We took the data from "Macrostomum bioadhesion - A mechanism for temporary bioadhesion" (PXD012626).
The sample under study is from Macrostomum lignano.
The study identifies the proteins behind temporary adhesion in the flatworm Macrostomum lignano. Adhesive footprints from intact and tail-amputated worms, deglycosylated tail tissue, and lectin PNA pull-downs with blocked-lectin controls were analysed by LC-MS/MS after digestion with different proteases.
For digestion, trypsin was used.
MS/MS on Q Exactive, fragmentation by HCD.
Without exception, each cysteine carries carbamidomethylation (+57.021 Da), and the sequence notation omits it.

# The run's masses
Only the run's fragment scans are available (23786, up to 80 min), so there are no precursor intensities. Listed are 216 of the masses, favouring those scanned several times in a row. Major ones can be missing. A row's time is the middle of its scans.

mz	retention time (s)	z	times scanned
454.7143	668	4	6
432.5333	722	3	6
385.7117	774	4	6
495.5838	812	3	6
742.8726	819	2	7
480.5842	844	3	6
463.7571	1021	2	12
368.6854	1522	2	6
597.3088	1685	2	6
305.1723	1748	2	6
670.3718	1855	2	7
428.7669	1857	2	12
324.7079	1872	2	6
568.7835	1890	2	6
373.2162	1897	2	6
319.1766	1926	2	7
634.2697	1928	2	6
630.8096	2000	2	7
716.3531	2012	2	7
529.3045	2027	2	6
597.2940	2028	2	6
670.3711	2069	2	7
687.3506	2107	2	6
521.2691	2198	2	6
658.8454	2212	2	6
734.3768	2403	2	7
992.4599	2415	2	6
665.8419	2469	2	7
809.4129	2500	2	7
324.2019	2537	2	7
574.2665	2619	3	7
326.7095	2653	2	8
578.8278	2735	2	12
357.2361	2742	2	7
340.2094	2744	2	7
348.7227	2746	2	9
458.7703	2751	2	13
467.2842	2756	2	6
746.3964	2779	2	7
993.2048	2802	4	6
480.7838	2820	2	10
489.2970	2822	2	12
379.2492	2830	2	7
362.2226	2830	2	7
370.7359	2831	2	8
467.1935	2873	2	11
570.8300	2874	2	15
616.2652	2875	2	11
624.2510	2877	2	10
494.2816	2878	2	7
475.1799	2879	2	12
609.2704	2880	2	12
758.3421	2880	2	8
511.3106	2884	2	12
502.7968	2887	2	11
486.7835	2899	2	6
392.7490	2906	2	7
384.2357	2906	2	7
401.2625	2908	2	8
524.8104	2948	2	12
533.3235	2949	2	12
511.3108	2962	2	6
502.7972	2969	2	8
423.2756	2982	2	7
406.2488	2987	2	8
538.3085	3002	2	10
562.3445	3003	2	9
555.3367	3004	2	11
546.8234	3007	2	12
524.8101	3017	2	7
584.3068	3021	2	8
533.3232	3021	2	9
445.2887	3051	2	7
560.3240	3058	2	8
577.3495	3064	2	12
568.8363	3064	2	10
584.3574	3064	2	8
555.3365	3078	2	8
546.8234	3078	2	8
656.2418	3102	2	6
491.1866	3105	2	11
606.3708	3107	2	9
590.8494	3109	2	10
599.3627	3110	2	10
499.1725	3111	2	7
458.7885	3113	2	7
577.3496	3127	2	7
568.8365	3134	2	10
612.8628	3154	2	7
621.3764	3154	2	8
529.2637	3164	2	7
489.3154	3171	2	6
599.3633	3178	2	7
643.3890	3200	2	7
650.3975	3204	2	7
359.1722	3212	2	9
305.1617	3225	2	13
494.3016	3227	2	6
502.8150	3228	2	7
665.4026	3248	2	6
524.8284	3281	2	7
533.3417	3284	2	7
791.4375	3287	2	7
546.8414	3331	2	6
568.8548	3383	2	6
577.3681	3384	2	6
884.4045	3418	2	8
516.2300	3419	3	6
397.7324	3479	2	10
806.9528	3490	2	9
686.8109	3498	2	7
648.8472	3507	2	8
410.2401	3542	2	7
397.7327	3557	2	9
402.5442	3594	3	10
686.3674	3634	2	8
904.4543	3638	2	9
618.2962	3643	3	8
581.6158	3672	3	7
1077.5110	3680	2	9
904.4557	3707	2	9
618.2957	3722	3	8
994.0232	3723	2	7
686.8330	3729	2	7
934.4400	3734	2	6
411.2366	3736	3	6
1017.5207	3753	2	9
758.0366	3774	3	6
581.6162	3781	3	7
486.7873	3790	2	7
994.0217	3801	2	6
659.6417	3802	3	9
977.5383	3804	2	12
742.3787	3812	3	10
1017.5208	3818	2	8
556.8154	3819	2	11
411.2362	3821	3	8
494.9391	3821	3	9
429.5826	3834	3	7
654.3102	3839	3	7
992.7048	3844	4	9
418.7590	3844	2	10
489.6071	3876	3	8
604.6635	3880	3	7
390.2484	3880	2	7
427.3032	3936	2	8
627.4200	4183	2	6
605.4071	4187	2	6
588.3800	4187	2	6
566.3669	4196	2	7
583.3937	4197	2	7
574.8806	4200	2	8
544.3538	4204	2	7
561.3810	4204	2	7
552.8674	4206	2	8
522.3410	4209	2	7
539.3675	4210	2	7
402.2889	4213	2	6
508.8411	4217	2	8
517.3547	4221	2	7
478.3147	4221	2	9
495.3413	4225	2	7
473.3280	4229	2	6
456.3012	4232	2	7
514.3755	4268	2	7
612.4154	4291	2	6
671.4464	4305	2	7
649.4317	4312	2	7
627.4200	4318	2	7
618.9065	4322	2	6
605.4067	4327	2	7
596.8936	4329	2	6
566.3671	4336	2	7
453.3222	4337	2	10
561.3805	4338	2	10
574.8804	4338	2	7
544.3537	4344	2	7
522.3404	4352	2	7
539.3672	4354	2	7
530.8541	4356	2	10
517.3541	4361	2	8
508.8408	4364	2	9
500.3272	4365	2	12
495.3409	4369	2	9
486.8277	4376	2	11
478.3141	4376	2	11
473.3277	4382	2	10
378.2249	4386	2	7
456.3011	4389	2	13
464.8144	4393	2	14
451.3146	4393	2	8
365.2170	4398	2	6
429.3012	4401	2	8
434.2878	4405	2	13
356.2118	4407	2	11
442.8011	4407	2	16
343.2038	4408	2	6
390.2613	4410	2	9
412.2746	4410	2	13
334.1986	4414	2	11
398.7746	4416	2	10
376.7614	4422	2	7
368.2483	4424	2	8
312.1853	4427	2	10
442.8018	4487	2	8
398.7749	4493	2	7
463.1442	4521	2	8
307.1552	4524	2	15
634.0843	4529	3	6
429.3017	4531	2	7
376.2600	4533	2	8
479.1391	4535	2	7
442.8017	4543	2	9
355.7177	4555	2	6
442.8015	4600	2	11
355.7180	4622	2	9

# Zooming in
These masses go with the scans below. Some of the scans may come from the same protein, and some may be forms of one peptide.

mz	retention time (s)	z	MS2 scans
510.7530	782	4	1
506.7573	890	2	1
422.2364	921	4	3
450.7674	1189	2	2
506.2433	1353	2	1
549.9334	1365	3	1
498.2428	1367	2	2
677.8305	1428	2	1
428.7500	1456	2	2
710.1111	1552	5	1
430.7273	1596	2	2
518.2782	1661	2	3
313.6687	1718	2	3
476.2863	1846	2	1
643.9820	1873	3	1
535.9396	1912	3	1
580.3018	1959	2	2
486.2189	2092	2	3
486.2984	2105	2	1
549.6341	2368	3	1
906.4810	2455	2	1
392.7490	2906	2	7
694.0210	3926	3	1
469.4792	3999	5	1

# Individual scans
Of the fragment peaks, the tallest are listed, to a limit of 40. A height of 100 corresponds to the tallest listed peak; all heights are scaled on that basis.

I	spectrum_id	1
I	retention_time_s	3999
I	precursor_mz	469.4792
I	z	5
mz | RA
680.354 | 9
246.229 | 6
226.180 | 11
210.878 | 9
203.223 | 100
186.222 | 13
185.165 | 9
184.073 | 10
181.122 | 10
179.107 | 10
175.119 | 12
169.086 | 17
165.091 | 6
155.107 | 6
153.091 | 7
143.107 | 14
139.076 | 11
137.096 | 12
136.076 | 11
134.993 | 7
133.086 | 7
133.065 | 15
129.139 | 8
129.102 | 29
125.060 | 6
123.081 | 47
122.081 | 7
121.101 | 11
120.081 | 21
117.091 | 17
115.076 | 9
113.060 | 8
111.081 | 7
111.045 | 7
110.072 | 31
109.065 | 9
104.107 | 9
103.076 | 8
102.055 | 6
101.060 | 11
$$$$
Leading candidate: VIVHPLVLLSVVDHYNRLEK, 0.50
Protein: MPN domain-containing protein (BOX15_Mlig014975g3, A0A267FRP6), if the peptide is right
Peak identities: 680.354 [y11^2], 129.102 [y1-H2O], 185.165 [a2], 102.055 [immonium E], 110.072 [immonium H], 136.076 [immonium Y]

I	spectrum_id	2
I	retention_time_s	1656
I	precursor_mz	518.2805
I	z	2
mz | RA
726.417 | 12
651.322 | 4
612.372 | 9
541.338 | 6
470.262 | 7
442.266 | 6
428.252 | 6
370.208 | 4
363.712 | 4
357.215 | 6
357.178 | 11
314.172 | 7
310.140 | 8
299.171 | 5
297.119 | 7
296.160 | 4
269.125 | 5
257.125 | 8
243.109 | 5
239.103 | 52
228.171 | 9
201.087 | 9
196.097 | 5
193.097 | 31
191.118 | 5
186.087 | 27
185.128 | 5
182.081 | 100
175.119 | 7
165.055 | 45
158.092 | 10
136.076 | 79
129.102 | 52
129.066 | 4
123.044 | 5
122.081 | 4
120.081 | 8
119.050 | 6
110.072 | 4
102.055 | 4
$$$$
Leading candidate: VKEALANAGY, 0.99
Protein: Profilin (BOX15_Mlig019672g1, A0A267EYG3)
Peak identities: 182.081 [y1], 239.103 [y2], 310.140 [y3], 228.171 [b2], 357.215 [b3], 428.252 [b4], 541.338 [b5], 612.372 [b6], 726.417 [b7], 363.712 [b7^2], 129.066 [internal AG], 158.092 [internal AN-CO], 185.128 [internal AL], 186.087 [internal AN], 201.087 [internal EA], 243.109 [internal NAG], 257.125 [internal ANA], 296.160 [internal EAL-H2O], 299.171 [internal LAN], 314.172 [internal EAL], 370.208 [internal ALAN], 442.266 [internal KEAL], 102.055 [immonium E], 136.076 [immonium Y]

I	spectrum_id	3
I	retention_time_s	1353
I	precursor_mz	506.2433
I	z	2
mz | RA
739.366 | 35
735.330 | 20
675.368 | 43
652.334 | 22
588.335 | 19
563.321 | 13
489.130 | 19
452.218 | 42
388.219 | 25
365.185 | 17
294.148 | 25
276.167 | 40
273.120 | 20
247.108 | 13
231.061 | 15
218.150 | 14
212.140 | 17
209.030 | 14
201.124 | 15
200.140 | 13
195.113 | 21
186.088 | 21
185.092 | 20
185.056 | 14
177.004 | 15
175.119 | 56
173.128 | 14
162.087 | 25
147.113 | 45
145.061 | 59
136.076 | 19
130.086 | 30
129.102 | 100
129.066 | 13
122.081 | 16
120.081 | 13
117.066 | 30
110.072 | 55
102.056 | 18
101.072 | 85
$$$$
Leading candidate: SGQSSLSAM(ox)K, 0.99
Protein: Profilin (BOX15_Mlig019672g1, A0A267EYG3)
Peak identities: 147.113 [y1], 294.148 [y2], 365.185 [y3], 452.218 [y4], 652.334 [y6], 739.366 [y7], 145.061 [b2], 273.120 [b3], 129.102 [y1-H2O], 130.086 [y1-NH3], 388.219 [y4-CH4SO], 588.335 [y6-CH4SO], 675.368 [y7-CH4SO], 117.066 [a2], 101.072 [immonium Q]

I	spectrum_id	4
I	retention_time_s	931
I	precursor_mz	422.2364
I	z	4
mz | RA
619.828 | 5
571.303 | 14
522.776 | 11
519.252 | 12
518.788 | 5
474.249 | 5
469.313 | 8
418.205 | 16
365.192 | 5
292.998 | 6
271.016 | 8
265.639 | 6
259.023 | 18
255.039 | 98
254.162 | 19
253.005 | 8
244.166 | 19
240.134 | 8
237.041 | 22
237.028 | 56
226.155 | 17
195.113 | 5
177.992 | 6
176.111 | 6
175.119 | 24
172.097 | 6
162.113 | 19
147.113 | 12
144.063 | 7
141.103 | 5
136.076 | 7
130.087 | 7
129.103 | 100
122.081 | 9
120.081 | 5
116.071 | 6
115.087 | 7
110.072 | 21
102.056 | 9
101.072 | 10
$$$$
Leading candidate: RPPPPPPPRPGGNHGR, 0.90
Protein: Adhesion protein 2 (A0A411ACY6)
Peak identities: 175.119 [y1], 474.249 [y9^2], 522.776 [y10^2], 571.303 [y11^2], 619.828 [y12^2], 254.162 [b2], 176.111 [b3^2], 110.072 [immonium H]

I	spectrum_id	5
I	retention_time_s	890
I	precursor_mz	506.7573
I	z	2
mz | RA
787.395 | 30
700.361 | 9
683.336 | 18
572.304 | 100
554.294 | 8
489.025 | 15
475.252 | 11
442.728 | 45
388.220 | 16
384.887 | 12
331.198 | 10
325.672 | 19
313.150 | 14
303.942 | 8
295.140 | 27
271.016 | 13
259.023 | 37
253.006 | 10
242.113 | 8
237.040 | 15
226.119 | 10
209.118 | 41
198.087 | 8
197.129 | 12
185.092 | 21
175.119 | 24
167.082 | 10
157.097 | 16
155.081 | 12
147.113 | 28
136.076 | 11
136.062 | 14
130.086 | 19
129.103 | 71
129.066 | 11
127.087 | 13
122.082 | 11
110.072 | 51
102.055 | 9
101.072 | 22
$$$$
Leading candidate: AGPSQPSGPSK, 0.99
Protein: non-specific serine/threonine protein kinase (A0A1I8G1T6)
Peak identities: 147.113 [y1], 331.198 [y3], 388.220 [y4], 475.252 [y5], 572.304 [y6], 700.361 [y7], 787.395 [y8], 442.728 [y9^2], 129.066 [b2], 226.119 [b3], 313.150 [b4], 129.103 [y1-H2O], 130.086 [y1-NH3], 554.294 [y6-H2O], 683.336 [y7-NH3], 295.140 [b4-H2O], 101.072 [a2], 127.087 [internal GP-CO], 155.081 [internal GP], 157.097 [internal PS-CO], 167.082 [internal PS-H2O], 185.092 [internal PS], 242.113 [internal GPS]

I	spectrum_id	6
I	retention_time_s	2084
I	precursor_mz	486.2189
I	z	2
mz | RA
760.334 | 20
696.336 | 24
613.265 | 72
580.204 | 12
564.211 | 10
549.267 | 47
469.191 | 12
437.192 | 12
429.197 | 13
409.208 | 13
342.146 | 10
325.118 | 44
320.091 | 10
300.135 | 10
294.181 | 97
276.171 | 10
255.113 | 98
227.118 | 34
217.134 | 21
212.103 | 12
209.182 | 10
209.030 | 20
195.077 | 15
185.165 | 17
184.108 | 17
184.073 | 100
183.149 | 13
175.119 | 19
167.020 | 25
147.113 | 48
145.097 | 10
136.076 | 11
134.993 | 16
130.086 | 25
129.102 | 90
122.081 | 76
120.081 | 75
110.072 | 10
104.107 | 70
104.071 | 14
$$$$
Leading candidate: NPFGM(ox)DFK, 0.99
Protein: DOMON domain-containing protein (BOX15_Mlig017064g4, A0A267FPV2)
Peak identities: 147.113 [y1], 294.181 [y2], 409.208 [y3], 613.265 [y5], 760.334 [y6], 429.197 [y7^2], 212.103 [b2], 129.102 [y1-H2O], 130.086 [y1-NH3], 276.171 [y2-H2O], 549.267 [y5-CH4SO], 696.336 [y6-CH4SO], 195.077 [b2-NH3], 342.146 [b3-NH3], 184.108 [a2], 320.091 [internal GM(ox)D], 564.211 [internal PFGM(ox)D], 120.081 [immonium F]

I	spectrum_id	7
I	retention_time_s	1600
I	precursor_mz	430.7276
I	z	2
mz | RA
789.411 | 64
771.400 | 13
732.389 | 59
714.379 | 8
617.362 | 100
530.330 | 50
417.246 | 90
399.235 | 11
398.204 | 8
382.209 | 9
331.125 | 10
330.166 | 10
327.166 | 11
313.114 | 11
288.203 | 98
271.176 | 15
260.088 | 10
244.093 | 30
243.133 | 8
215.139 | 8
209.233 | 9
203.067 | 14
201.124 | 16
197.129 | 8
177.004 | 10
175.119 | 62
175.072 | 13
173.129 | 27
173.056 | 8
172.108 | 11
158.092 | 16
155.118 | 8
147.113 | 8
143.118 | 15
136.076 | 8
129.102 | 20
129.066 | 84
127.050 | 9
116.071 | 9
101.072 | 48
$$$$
Leading candidate: AGDSIEIR, 0.99
Protein: Cysteine protease (A0A1I8G4J3)
Peak identities: 175.119 [y1], 288.203 [y2], 417.246 [y3], 530.330 [y4], 617.362 [y5], 732.389 [y6], 789.411 [y7], 129.066 [b2], 244.093 [b3], 331.125 [b4], 158.092 [y1-NH3], 271.176 [y2-NH3], 399.235 [y3-H2O], 714.379 [y6-H2O], 771.400 [y7-H2O], 313.114 [b4-H2O], 101.072 [a2], 173.056 [internal GD], 173.129 [internal SI-CO], 175.072 [internal DS-CO], 201.124 [internal SI], 203.067 [internal DS], 215.139 [internal IE-CO], 243.133 [internal IE], 260.088 [internal GDS], 330.166 [internal SIE]

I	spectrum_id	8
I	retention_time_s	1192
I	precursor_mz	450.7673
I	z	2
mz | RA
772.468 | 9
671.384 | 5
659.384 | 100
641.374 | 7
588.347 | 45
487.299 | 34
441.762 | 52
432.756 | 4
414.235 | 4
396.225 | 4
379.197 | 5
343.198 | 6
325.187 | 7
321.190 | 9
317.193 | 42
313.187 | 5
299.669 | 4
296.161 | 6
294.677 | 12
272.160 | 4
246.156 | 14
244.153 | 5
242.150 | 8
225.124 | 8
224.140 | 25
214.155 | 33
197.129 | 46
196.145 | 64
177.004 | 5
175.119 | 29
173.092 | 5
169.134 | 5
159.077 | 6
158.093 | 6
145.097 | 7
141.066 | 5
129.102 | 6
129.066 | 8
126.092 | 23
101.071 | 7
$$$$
Leading candidate: GALATALAGR, 0.80
Peak identities: 175.119 [y1], 487.299 [y5], 244.153 [y5^2], 588.347 [y6], 294.677 [y6^2], 659.384 [y7], 772.468 [y8], 129.066 [b2], 242.150 [b3], 313.187 [b4], 414.235 [b5], 158.093 [y1-NH3], 641.374 [y7-H2O], 321.190 [y7-H2O^2], 224.140 [b3-H2O], 396.225 [b5-H2O], 101.071 [a2], 214.155 [a3], 441.762 [p-H2O^2], 145.097 [internal AT-CO], 173.092 [internal AT]

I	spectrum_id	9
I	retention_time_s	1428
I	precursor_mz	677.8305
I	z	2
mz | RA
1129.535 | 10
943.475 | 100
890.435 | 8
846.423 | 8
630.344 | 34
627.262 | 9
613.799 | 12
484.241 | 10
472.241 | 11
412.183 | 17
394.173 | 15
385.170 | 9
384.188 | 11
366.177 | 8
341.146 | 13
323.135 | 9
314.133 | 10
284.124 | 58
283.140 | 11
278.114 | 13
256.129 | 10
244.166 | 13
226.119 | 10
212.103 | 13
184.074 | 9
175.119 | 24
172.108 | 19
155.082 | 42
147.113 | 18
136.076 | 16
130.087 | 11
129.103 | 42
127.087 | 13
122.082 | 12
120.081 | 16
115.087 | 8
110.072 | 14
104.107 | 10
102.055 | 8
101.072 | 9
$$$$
Leading candidate: AGPGEPSEPTDAVK, 0.99
Protein: non-specific serine/threonine protein kinase (A0A1I8G1T6)
Peak identities: 147.113 [y1], 630.344 [y6], 846.423 [y8], 943.475 [y9], 472.241 [y9^2], 1129.535 [y11], 613.799 [y12^2], 226.119 [b3], 283.140 [b4], 412.183 [b5], 129.103 [y1-H2O], 130.087 [y1-NH3], 394.173 [b5-H2O], 101.072 [a2], 384.188 [a5], 212.103 [internal GPG], 284.124 [internal PGE], 314.133 [internal EPS], 341.146 [internal GPGE], 385.170 [internal PTDA], 484.241 [internal PTDAV], 627.262 [internal PSEPTD], 102.055 [immonium E]

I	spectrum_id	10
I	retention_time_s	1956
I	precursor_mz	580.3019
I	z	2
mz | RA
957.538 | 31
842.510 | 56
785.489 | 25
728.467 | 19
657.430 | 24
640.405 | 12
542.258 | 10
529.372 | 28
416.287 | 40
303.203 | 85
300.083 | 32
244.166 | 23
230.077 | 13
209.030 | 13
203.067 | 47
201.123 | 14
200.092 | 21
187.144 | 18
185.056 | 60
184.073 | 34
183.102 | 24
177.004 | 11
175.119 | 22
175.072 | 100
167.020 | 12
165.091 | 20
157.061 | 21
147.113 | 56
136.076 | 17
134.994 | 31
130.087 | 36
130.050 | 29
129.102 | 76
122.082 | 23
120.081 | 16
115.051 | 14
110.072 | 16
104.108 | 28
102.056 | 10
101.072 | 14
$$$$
Leading candidate: DSDGGAQLIGVK, 0.99
Protein: Translocon-associated protein subunit beta (BOX15_Mlig004655g1, A0A267GR83)
Peak identities: 147.113 [y1], 303.203 [y3], 416.287 [y4], 529.372 [y5], 657.430 [y6], 728.467 [y7], 785.489 [y8], 842.510 [y9], 957.538 [y10], 203.067 [b2], 129.102 [y1-H2O], 130.087 [y1-NH3], 640.405 [y6-NH3], 185.056 [b2-H2O], 300.083 [b3-H2O], 175.072 [a2], 115.051 [internal GG], 230.077 [internal DGG], 101.072 [immonium Q]

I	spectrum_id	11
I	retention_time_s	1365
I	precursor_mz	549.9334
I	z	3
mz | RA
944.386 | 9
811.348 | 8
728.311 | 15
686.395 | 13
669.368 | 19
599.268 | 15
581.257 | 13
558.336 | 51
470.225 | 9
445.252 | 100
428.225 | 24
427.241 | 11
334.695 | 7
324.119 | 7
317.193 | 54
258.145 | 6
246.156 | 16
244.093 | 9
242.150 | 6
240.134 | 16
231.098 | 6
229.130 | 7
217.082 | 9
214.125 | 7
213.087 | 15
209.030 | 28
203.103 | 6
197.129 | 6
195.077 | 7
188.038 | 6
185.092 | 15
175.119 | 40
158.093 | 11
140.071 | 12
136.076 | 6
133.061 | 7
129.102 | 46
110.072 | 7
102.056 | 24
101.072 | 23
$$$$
Leading candidate: ETEKEETDQLQAAR, 0.99
Protein: MPN domain-containing protein (BOX15_Mlig014975g3, A0A267FRP6)
Peak identities: 175.119 [y1], 246.156 [y2], 317.193 [y3], 445.252 [y4], 558.336 [y5], 686.395 [y6], 231.098 [b2], 158.093 [y1-NH3], 229.130 [y2-NH3], 427.241 [y4-H2O], 428.225 [y4-NH3], 669.368 [y6-NH3], 213.087 [b2-H2O], 470.225 [b4-H2O], 599.268 [b5-H2O], 728.311 [b6-H2O], 944.386 [b8-H2O], 102.056 [a1], 203.103 [a2], 217.082 [internal TD], 240.134 [internal EK-H2O], 242.150 [internal QL], 244.093 [internal DQ], 258.145 [internal EK], 101.072 [immonium Q]

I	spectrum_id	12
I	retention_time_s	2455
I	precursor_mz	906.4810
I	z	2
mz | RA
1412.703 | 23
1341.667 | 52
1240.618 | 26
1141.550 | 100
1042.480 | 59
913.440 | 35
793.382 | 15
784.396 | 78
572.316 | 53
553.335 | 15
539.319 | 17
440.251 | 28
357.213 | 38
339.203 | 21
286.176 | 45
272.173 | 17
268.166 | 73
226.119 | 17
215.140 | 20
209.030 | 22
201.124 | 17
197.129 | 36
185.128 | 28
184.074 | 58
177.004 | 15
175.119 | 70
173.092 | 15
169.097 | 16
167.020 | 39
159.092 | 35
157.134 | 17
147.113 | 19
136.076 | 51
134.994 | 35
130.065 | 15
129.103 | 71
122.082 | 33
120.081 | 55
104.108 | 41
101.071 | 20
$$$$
Leading candidate: ITALATVVEEPDATQPR selected as M+1, 0.99
Protein: Zinc finger protein ZPR1 (A0A1I8FSS0)
Peak identities: 175.119 [y1], 272.173 [y2], 572.316 [y5], 784.396 [y7], 913.440 [y8], 1042.480 [y9], 1141.550 [y10], 1240.618 [y11], 1341.667 [y12], 1412.703 [y13], 215.140 [b2], 286.176 [b3], 197.129 [b2-H2O], 268.166 [b3-H2O], 553.335 [b6-H2O], 157.134 [internal AL-CO], 173.092 [internal TA], 185.128 [internal AL], 201.124 [internal TV], 226.119 [internal QP], 357.213 [internal TALA], 101.071 [immonium Q]

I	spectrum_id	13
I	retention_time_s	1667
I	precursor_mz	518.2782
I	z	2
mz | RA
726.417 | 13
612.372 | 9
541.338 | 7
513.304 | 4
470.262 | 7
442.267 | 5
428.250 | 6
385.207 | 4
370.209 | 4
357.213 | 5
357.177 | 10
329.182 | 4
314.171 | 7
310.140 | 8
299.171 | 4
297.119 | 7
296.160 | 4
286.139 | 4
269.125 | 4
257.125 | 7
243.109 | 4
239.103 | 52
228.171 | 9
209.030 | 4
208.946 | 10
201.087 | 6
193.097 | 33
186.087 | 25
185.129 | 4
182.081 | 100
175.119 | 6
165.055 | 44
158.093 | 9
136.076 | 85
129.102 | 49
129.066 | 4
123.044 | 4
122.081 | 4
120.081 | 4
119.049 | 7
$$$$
The same precursor as scan 2 and at about the same time. Recurring here: that scan's b3, b4, b5, b6, b7, y1, y2 and y3.
Leading candidate: VKEALANAGY, 0.99
Protein: Profilin (BOX15_Mlig019672g1, A0A267EYG3)
Peak identities: 182.081 [y1], 239.103 [y2], 310.140 [y3], 228.171 [b2], 357.213 [b3], 428.250 [b4], 541.338 [b5], 612.372 [b6], 726.417 [b7], 129.066 [internal AG], 158.093 [internal AN-CO], 185.129 [internal AL], 186.087 [internal AN], 201.087 [internal EA], 243.109 [internal NAG], 257.125 [internal ANA], 296.160 [internal EAL-H2O], 299.171 [internal LAN], 314.171 [internal EAL], 329.182 [internal KEA], 370.209 [internal ALAN], 385.207 [internal EALA], 442.267 [internal KEAL], 136.076 [immonium Y]

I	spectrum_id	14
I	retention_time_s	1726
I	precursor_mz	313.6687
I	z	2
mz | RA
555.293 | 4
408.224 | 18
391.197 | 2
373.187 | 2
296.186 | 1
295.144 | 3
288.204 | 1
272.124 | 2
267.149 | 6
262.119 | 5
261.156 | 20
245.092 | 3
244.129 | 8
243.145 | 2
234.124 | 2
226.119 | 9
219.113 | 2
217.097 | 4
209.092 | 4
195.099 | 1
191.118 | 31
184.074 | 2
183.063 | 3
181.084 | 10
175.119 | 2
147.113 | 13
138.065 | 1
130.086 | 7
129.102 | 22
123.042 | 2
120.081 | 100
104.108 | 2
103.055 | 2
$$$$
Leading candidate: unidentified

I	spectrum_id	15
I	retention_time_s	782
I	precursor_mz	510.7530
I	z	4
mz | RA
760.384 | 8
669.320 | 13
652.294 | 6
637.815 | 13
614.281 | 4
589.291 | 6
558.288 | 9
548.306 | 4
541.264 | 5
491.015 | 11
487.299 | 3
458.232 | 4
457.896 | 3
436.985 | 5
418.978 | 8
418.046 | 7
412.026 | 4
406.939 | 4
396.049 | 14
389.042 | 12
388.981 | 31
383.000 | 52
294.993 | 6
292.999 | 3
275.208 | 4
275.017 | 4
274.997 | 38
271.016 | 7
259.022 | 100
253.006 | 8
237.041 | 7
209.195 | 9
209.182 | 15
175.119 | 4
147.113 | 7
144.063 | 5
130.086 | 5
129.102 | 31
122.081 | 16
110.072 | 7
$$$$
Leading candidate: KPAEDQPPSSDKPDSGEKK, 0.90
Protein: MPN domain-containing protein (BOX15_Mlig014975g3, A0A267FRP6)
Peak identities: 147.113 [y1], 275.208 [y2], 548.306 [y5], 760.384 [y7], 589.291 [y11^2], 637.815 [y12^2], 457.896 [y13^3], 541.264 [b5], 669.320 [b6], 129.102 [y1-H2O], 130.086 [y1-NH3], 652.294 [b6-NH3], 458.232 [y13^3+i]

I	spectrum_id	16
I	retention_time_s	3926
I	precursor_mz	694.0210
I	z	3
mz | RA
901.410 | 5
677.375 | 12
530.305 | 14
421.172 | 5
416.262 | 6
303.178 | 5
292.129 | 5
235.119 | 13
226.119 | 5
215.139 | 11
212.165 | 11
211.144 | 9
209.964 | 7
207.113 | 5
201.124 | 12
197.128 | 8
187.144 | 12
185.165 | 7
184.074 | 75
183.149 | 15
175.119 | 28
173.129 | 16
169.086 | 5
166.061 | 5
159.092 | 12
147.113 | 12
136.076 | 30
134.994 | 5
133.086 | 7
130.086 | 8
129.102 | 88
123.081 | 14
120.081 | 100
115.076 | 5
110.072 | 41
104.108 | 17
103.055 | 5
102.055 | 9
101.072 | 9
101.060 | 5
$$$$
Leading candidate: unassigned

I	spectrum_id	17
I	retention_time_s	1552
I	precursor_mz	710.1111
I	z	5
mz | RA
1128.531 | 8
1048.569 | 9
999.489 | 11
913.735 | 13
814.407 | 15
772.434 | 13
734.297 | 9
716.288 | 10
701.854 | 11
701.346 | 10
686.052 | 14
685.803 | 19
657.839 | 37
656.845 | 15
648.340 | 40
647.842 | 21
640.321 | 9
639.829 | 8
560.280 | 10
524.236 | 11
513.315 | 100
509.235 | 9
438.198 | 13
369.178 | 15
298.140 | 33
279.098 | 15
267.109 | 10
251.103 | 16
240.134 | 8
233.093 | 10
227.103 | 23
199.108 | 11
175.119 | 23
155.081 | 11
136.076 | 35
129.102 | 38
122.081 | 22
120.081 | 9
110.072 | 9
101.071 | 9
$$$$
Leading candidate: no reliable match

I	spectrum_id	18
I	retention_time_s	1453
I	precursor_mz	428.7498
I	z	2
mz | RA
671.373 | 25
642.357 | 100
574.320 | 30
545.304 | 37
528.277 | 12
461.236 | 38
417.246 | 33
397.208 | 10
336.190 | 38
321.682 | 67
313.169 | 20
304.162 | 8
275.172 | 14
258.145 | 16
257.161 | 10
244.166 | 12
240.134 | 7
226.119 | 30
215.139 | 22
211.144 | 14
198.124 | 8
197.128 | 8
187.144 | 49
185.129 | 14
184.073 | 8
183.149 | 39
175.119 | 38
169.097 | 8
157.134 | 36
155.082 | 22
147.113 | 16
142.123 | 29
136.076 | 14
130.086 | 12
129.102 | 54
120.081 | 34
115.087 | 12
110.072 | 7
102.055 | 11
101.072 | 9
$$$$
Leading candidate: ITPQIER, 0.90
Protein: DOMON domain-containing protein (BOX15_Mlig017064g4, A0A267FPV2)
Peak identities: 175.119 [y1], 304.162 [y2], 417.246 [y3], 545.304 [y4], 642.357 [y5], 321.682 [y5^2], 215.139 [b2], 528.277 [y4-NH3], 313.169 [y5-NH3^2], 197.128 [b2-H2O], 187.144 [a2], 198.124 [internal PQ-CO], 226.119 [internal PQ], 101.072 [immonium Q], 102.055 [immonium E]

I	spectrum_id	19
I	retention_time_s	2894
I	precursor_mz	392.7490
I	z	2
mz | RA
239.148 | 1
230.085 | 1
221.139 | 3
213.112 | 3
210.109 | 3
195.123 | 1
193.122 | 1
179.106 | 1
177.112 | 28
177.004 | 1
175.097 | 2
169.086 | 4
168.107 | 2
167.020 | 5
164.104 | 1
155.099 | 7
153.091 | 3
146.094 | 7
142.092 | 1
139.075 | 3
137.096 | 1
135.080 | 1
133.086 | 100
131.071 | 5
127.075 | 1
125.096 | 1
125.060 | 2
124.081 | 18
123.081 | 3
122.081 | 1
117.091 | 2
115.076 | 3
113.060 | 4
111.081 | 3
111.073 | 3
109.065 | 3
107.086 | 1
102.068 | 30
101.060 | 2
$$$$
Leading candidate: unassigned

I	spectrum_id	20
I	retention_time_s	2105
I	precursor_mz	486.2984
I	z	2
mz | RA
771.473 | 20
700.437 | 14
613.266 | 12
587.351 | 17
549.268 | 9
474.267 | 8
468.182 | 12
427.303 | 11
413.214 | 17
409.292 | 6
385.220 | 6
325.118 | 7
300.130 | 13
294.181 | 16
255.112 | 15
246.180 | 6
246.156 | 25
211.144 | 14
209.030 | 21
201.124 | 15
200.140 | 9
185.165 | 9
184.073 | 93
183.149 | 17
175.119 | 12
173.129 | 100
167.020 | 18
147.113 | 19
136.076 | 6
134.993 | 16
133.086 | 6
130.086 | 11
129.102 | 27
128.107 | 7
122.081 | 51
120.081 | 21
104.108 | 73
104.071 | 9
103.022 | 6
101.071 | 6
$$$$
Leading candidate: SIANNLIVK, 0.80
Protein: Translocon-associated protein subunit beta (BOX15_Mlig004655g1, A0A267GR83), if the peptide is right
Peak identities: 147.113 [y1], 246.180 [y2], 700.437 [y6], 771.473 [y7], 201.124 [b2], 129.102 [y1-H2O], 130.086 [y1-NH3], 173.129 [a2], 300.130 [internal ANN], 413.214 [internal IANN]

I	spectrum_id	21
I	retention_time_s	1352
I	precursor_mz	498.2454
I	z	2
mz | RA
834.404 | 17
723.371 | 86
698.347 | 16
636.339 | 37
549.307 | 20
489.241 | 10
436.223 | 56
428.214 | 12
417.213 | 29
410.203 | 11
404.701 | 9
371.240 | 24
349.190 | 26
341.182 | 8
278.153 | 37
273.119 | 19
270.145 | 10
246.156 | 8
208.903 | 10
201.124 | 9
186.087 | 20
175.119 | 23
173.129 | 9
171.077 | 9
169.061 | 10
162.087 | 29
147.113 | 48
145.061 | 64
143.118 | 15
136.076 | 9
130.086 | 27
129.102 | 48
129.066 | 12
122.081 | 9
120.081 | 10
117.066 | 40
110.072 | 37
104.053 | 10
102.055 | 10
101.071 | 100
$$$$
Against scan 3, this peptide measures about 16.00 Da lighter. The peaks in common include that scan's b2, b3 and y1. Shifted by that mass: scan 3's y2 to 278.153, y3 to 349.190, y4 to 436.223, y6 to 636.339, y7 to 723.371.
Leading candidate: SGQSSLSAMK, 0.99
Protein: Profilin (BOX15_Mlig019672g1, A0A267EYG3)
Peak identities: 147.113 [y1], 278.153 [y2], 349.190 [y3], 436.223 [y4], 549.307 [y5], 636.339 [y6], 723.371 [y7], 145.061 [b2], 273.119 [b3], 129.102 [y1-H2O], 130.086 [y1-NH3], 834.404 [y8-NH3], 417.213 [y8-H2O^2], 117.066 [a2], 489.241 [p-H2O^2], 173.129 [internal SL-CO], 186.087 [internal GQ], 201.124 [internal SL], 101.071 [immonium Q], 104.053 [immonium M]

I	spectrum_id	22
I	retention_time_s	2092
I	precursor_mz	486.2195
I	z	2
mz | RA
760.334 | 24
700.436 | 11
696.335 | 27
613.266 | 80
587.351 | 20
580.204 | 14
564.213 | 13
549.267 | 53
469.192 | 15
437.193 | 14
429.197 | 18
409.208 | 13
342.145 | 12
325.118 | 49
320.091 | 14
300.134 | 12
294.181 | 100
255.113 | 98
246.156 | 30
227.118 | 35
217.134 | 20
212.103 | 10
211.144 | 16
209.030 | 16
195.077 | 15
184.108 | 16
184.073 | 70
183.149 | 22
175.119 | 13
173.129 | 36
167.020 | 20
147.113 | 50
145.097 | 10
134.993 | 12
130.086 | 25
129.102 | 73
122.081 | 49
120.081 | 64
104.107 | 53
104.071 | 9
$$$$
Same precursor as scan 6 and at about the same time. Recurring here: that scan's b2, y1, y2, y3, y5, y6 and y7^2.
Leading candidate: NPFGM(ox)DFK, 0.99
Protein: DOMON domain-containing protein (BOX15_Mlig017064g4, A0A267FPV2)
Peak identities: 147.113 [y1], 294.181 [y2], 409.208 [y3], 613.266 [y5], 760.334 [y6], 429.197 [y7^2], 212.103 [b2], 129.102 [y1-H2O], 130.086 [y1-NH3], 549.267 [y5-CH4SO], 696.335 [y6-CH4SO], 195.077 [b2-NH3], 342.145 [b3-NH3], 184.108 [a2], 320.091 [internal GM(ox)D], 564.213 [internal PFGM(ox)D], 120.081 [immonium F]

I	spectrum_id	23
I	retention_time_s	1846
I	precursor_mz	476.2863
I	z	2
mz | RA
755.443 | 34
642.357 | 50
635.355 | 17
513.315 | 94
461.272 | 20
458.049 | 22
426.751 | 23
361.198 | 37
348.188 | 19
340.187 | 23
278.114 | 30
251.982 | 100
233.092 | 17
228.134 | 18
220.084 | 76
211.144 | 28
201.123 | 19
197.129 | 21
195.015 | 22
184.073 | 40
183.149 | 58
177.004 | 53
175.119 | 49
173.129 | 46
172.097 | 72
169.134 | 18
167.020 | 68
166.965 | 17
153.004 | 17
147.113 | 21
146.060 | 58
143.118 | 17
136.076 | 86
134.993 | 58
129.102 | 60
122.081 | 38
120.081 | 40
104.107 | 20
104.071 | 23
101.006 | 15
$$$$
Leading candidate: VPIEPGLAR, 0.99
Protein: PWWP domain-containing protein (A0A1I8F8R1)
Peak identities: 175.119 [y1], 513.315 [y5], 642.357 [y6], 755.443 [y7], 426.751 [y8^2], 197.129 [b2], 169.134 [a2]

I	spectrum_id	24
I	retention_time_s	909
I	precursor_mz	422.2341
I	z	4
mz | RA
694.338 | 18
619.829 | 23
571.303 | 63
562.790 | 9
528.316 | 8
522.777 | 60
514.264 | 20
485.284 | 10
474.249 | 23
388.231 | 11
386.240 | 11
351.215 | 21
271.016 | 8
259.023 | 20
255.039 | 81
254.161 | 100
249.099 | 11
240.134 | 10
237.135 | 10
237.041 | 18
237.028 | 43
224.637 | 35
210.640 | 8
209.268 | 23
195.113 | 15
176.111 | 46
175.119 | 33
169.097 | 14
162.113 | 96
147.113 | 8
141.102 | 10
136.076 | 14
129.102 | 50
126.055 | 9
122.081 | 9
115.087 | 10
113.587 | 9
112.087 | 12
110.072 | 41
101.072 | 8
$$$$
Same precursor as scan 4 and at about the same time. The peaks in common include that scan's b2, b3^2, y1, y9^2, y10^2, y11^2 and y12^2.
Leading candidate: RPPPPPPPRPGGNHGR, 0.99
Protein: Adhesion protein 2 (A0A411ACY6)
Peak identities: 175.119 [y1], 694.338 [y7], 474.249 [y9^2], 522.777 [y10^2], 571.303 [y11^2], 619.829 [y12^2], 254.161 [b2], 351.215 [b3], 176.111 [b3^2], 224.637 [b4^2], 514.264 [y10-NH3^2], 562.790 [y11-NH3^2], 237.135 [b2-NH3], 195.113 [internal PP], 110.072 [immonium H], 112.087 [immonium R-NH3]

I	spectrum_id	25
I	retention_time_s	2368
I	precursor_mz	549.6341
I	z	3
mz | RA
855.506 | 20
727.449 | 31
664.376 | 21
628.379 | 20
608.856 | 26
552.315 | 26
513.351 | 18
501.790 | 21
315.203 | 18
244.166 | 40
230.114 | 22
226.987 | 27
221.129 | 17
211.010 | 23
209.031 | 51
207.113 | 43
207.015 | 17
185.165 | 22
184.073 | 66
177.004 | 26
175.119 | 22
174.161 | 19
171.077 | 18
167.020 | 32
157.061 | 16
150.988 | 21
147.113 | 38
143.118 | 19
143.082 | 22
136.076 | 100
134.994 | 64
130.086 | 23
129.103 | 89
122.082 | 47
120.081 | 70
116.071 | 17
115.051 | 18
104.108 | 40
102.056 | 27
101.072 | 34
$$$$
Leading candidate: GGSTQLTFQVDRLPK, 0.99
Protein: Adhesion protein 2 (A0A411ACY6)
Peak identities: 147.113 [y1], 244.166 [y2], 513.351 [y4], 628.379 [y5], 727.449 [y6], 855.506 [y7], 501.790 [y8^2], 552.315 [y9^2], 608.856 [y10^2], 115.051 [b2], 129.103 [y1-H2O], 130.086 [y1-NH3], 664.376 [y11-NH3^2], 184.073 [b3-H2O], 101.072 [immonium Q], 120.081 [immonium F]

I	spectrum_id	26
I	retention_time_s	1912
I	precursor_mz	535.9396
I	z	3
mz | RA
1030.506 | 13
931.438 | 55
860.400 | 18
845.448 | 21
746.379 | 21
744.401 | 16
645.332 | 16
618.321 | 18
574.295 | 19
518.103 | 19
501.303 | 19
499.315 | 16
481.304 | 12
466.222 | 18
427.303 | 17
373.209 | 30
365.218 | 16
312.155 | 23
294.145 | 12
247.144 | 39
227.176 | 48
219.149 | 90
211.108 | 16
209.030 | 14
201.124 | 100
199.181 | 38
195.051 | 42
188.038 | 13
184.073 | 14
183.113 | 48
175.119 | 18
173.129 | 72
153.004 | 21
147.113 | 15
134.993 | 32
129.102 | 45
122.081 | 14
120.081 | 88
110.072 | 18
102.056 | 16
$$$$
Leading candidate: EVTVFVADEDKPEK, 0.90
Protein: Adhesion protein 2 (A0A411ACY6)
Peak identities: 147.113 [y1], 373.209 [y3], 501.303 [y4], 860.400 [y7], 931.438 [y8], 466.222 [y8^2], 1030.506 [y9], 129.102 [y1-H2O], 211.108 [b2-H2O], 312.155 [b3-H2O], 102.056 [a1], 201.124 [a2], 120.081 [immonium F]

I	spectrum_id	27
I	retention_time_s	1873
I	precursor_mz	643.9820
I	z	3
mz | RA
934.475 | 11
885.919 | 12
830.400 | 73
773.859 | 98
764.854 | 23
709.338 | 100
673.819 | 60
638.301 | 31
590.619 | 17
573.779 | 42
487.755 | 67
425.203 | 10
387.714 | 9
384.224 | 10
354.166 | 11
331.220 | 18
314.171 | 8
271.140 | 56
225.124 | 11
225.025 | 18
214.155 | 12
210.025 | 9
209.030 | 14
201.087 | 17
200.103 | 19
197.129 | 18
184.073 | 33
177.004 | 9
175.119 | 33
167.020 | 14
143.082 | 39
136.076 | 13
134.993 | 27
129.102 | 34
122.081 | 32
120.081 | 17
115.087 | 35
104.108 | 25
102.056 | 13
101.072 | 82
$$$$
Leading candidate: AAQLEAAEGDAEATAAERR, 0.99
Protein: Zinc finger protein ZPR1 (A0A1I8FSS0)
Peak identities: 175.119 [y1], 331.220 [y2], 387.714 [y7^2], 487.755 [y9^2], 573.779 [y11^2], 638.301 [y12^2], 673.819 [y13^2], 709.338 [y14^2], 773.859 [y15^2], 830.400 [y16^2], 143.082 [b2], 271.140 [b3], 384.224 [b4], 764.854 [y15-H2O^2], 885.919 [y17-NH3^2], 115.087 [a2], 200.103 [internal AQ], 201.087 [internal EA], 314.171 [internal LEA], 101.072 [immonium Q], 102.056 [immonium E]

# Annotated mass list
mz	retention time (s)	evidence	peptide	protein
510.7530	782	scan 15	KPAEDQPPSSDKPDSGEKK	MPN domain-containing protein (A0A267FRP6)
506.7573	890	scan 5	AGPSQPSGPSK	non-specific serine/threonine protein kinase (A0A1I8G1T6)
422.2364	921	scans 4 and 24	RPPPPPPPRPGGNHGR	Adhesion protein 2 (A0A411ACY6)
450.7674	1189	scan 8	GALATALAGR (uncertain)	-
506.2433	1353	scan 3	SGQSSLSAM(ox)K	Profilin (A0A267EYG3)
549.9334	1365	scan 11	ETEKEETDQLQAAR	MPN domain-containing protein (A0A267FRP6)
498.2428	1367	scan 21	SGQSSLSAMK	Profilin (A0A267EYG3)
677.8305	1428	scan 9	AGPGEPSEPTDAVK	non-specific serine/threonine protein kinase (A0A1I8G1T6)
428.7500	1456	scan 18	ITPQIER	DOMON domain-containing protein (A0A267FPV2)
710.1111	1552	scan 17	not assigned	-
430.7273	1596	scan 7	AGDSIEIR	Cysteine protease (A0A1I8G4J3)
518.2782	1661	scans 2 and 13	VKEALANAGY	Profilin (A0A267EYG3)
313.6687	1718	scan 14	not assigned	-
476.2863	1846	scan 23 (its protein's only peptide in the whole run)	VPIEPGLAR	PWWP domain-containing protein (A0A1I8F8R1) (rests on one peptide)
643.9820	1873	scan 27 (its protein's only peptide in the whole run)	AAQLEAAEGDAEATAAERR	Zinc finger protein ZPR1 (A0A1I8FSS0) (rests on one peptide)
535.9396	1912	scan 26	EVTVFVADEDKPEK	Adhesion protein 2 (A0A411ACY6)
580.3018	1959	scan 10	DSDGGAQLIGVK	Translocon-associated protein subunit beta (A0A267GR83)
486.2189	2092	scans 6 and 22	NPFGM(ox)DFK	DOMON domain-containing protein (A0A267FPV2)
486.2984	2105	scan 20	SIANNLIVK (uncertain)	Translocon-associated protein subunit beta (A0A267GR83), if the peptide is right
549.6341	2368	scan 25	GGSTQLTFQVDRLPK	Adhesion protein 2 (A0A411ACY6)
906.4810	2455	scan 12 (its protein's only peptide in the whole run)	ITALATVVEEPDATQPR selected as M+1	Zinc finger protein ZPR1 (A0A1I8FSS0) (rests on one peptide)
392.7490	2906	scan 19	likely an ethoxylated polymer, one of a series with steps of C2H4O	-
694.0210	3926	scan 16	not assigned	-
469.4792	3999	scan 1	VIVHPLVLLSVVDHYNRLEK (uncertain)	MPN domain-containing protein (A0A267FRP6), if the peptide is right

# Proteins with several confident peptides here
- Scans 2, 3, 13 and 21: 2 peptides of Profilin (BOX15_Mlig019672g1, A0A267EYG3). These scans cover residues 104-113 and 147-156 of its 156 residues.
- Scans 4, 24, 25 and 26: 3 peptides of Adhesion protein 2 (A0A411ACY6). These scans cover residues 7386-7400, 7419-7432 and 13484-13499 of its 14794 residues.
- Scans 5 and 9: 2 peptides of non-specific serine/threonine protein kinase (A0A1I8G1T6). These scans cover residues 1066-1076 and 1769-1782 of its 4095 residues.
- Scans 6, 18 and 22: 2 peptides of DOMON domain-containing protein (BOX15_Mlig017064g4, A0A267FPV2). These scans cover residues 60-67 and 449-455 of its 641 residues.
- Scans 11 and 15: 2 peptides of MPN domain-containing protein (BOX15_Mlig014975g3, A0A267FRP6). These scans cover residues 338-351 and 369-387 of its 388 residues. Scan 1 may belong here too.
- Scans 12 and 27: 2 peptides of Zinc finger protein ZPR1 (A0A1I8FSS0). These scans cover residues 352-368 and 722-740 of its 1182 residues.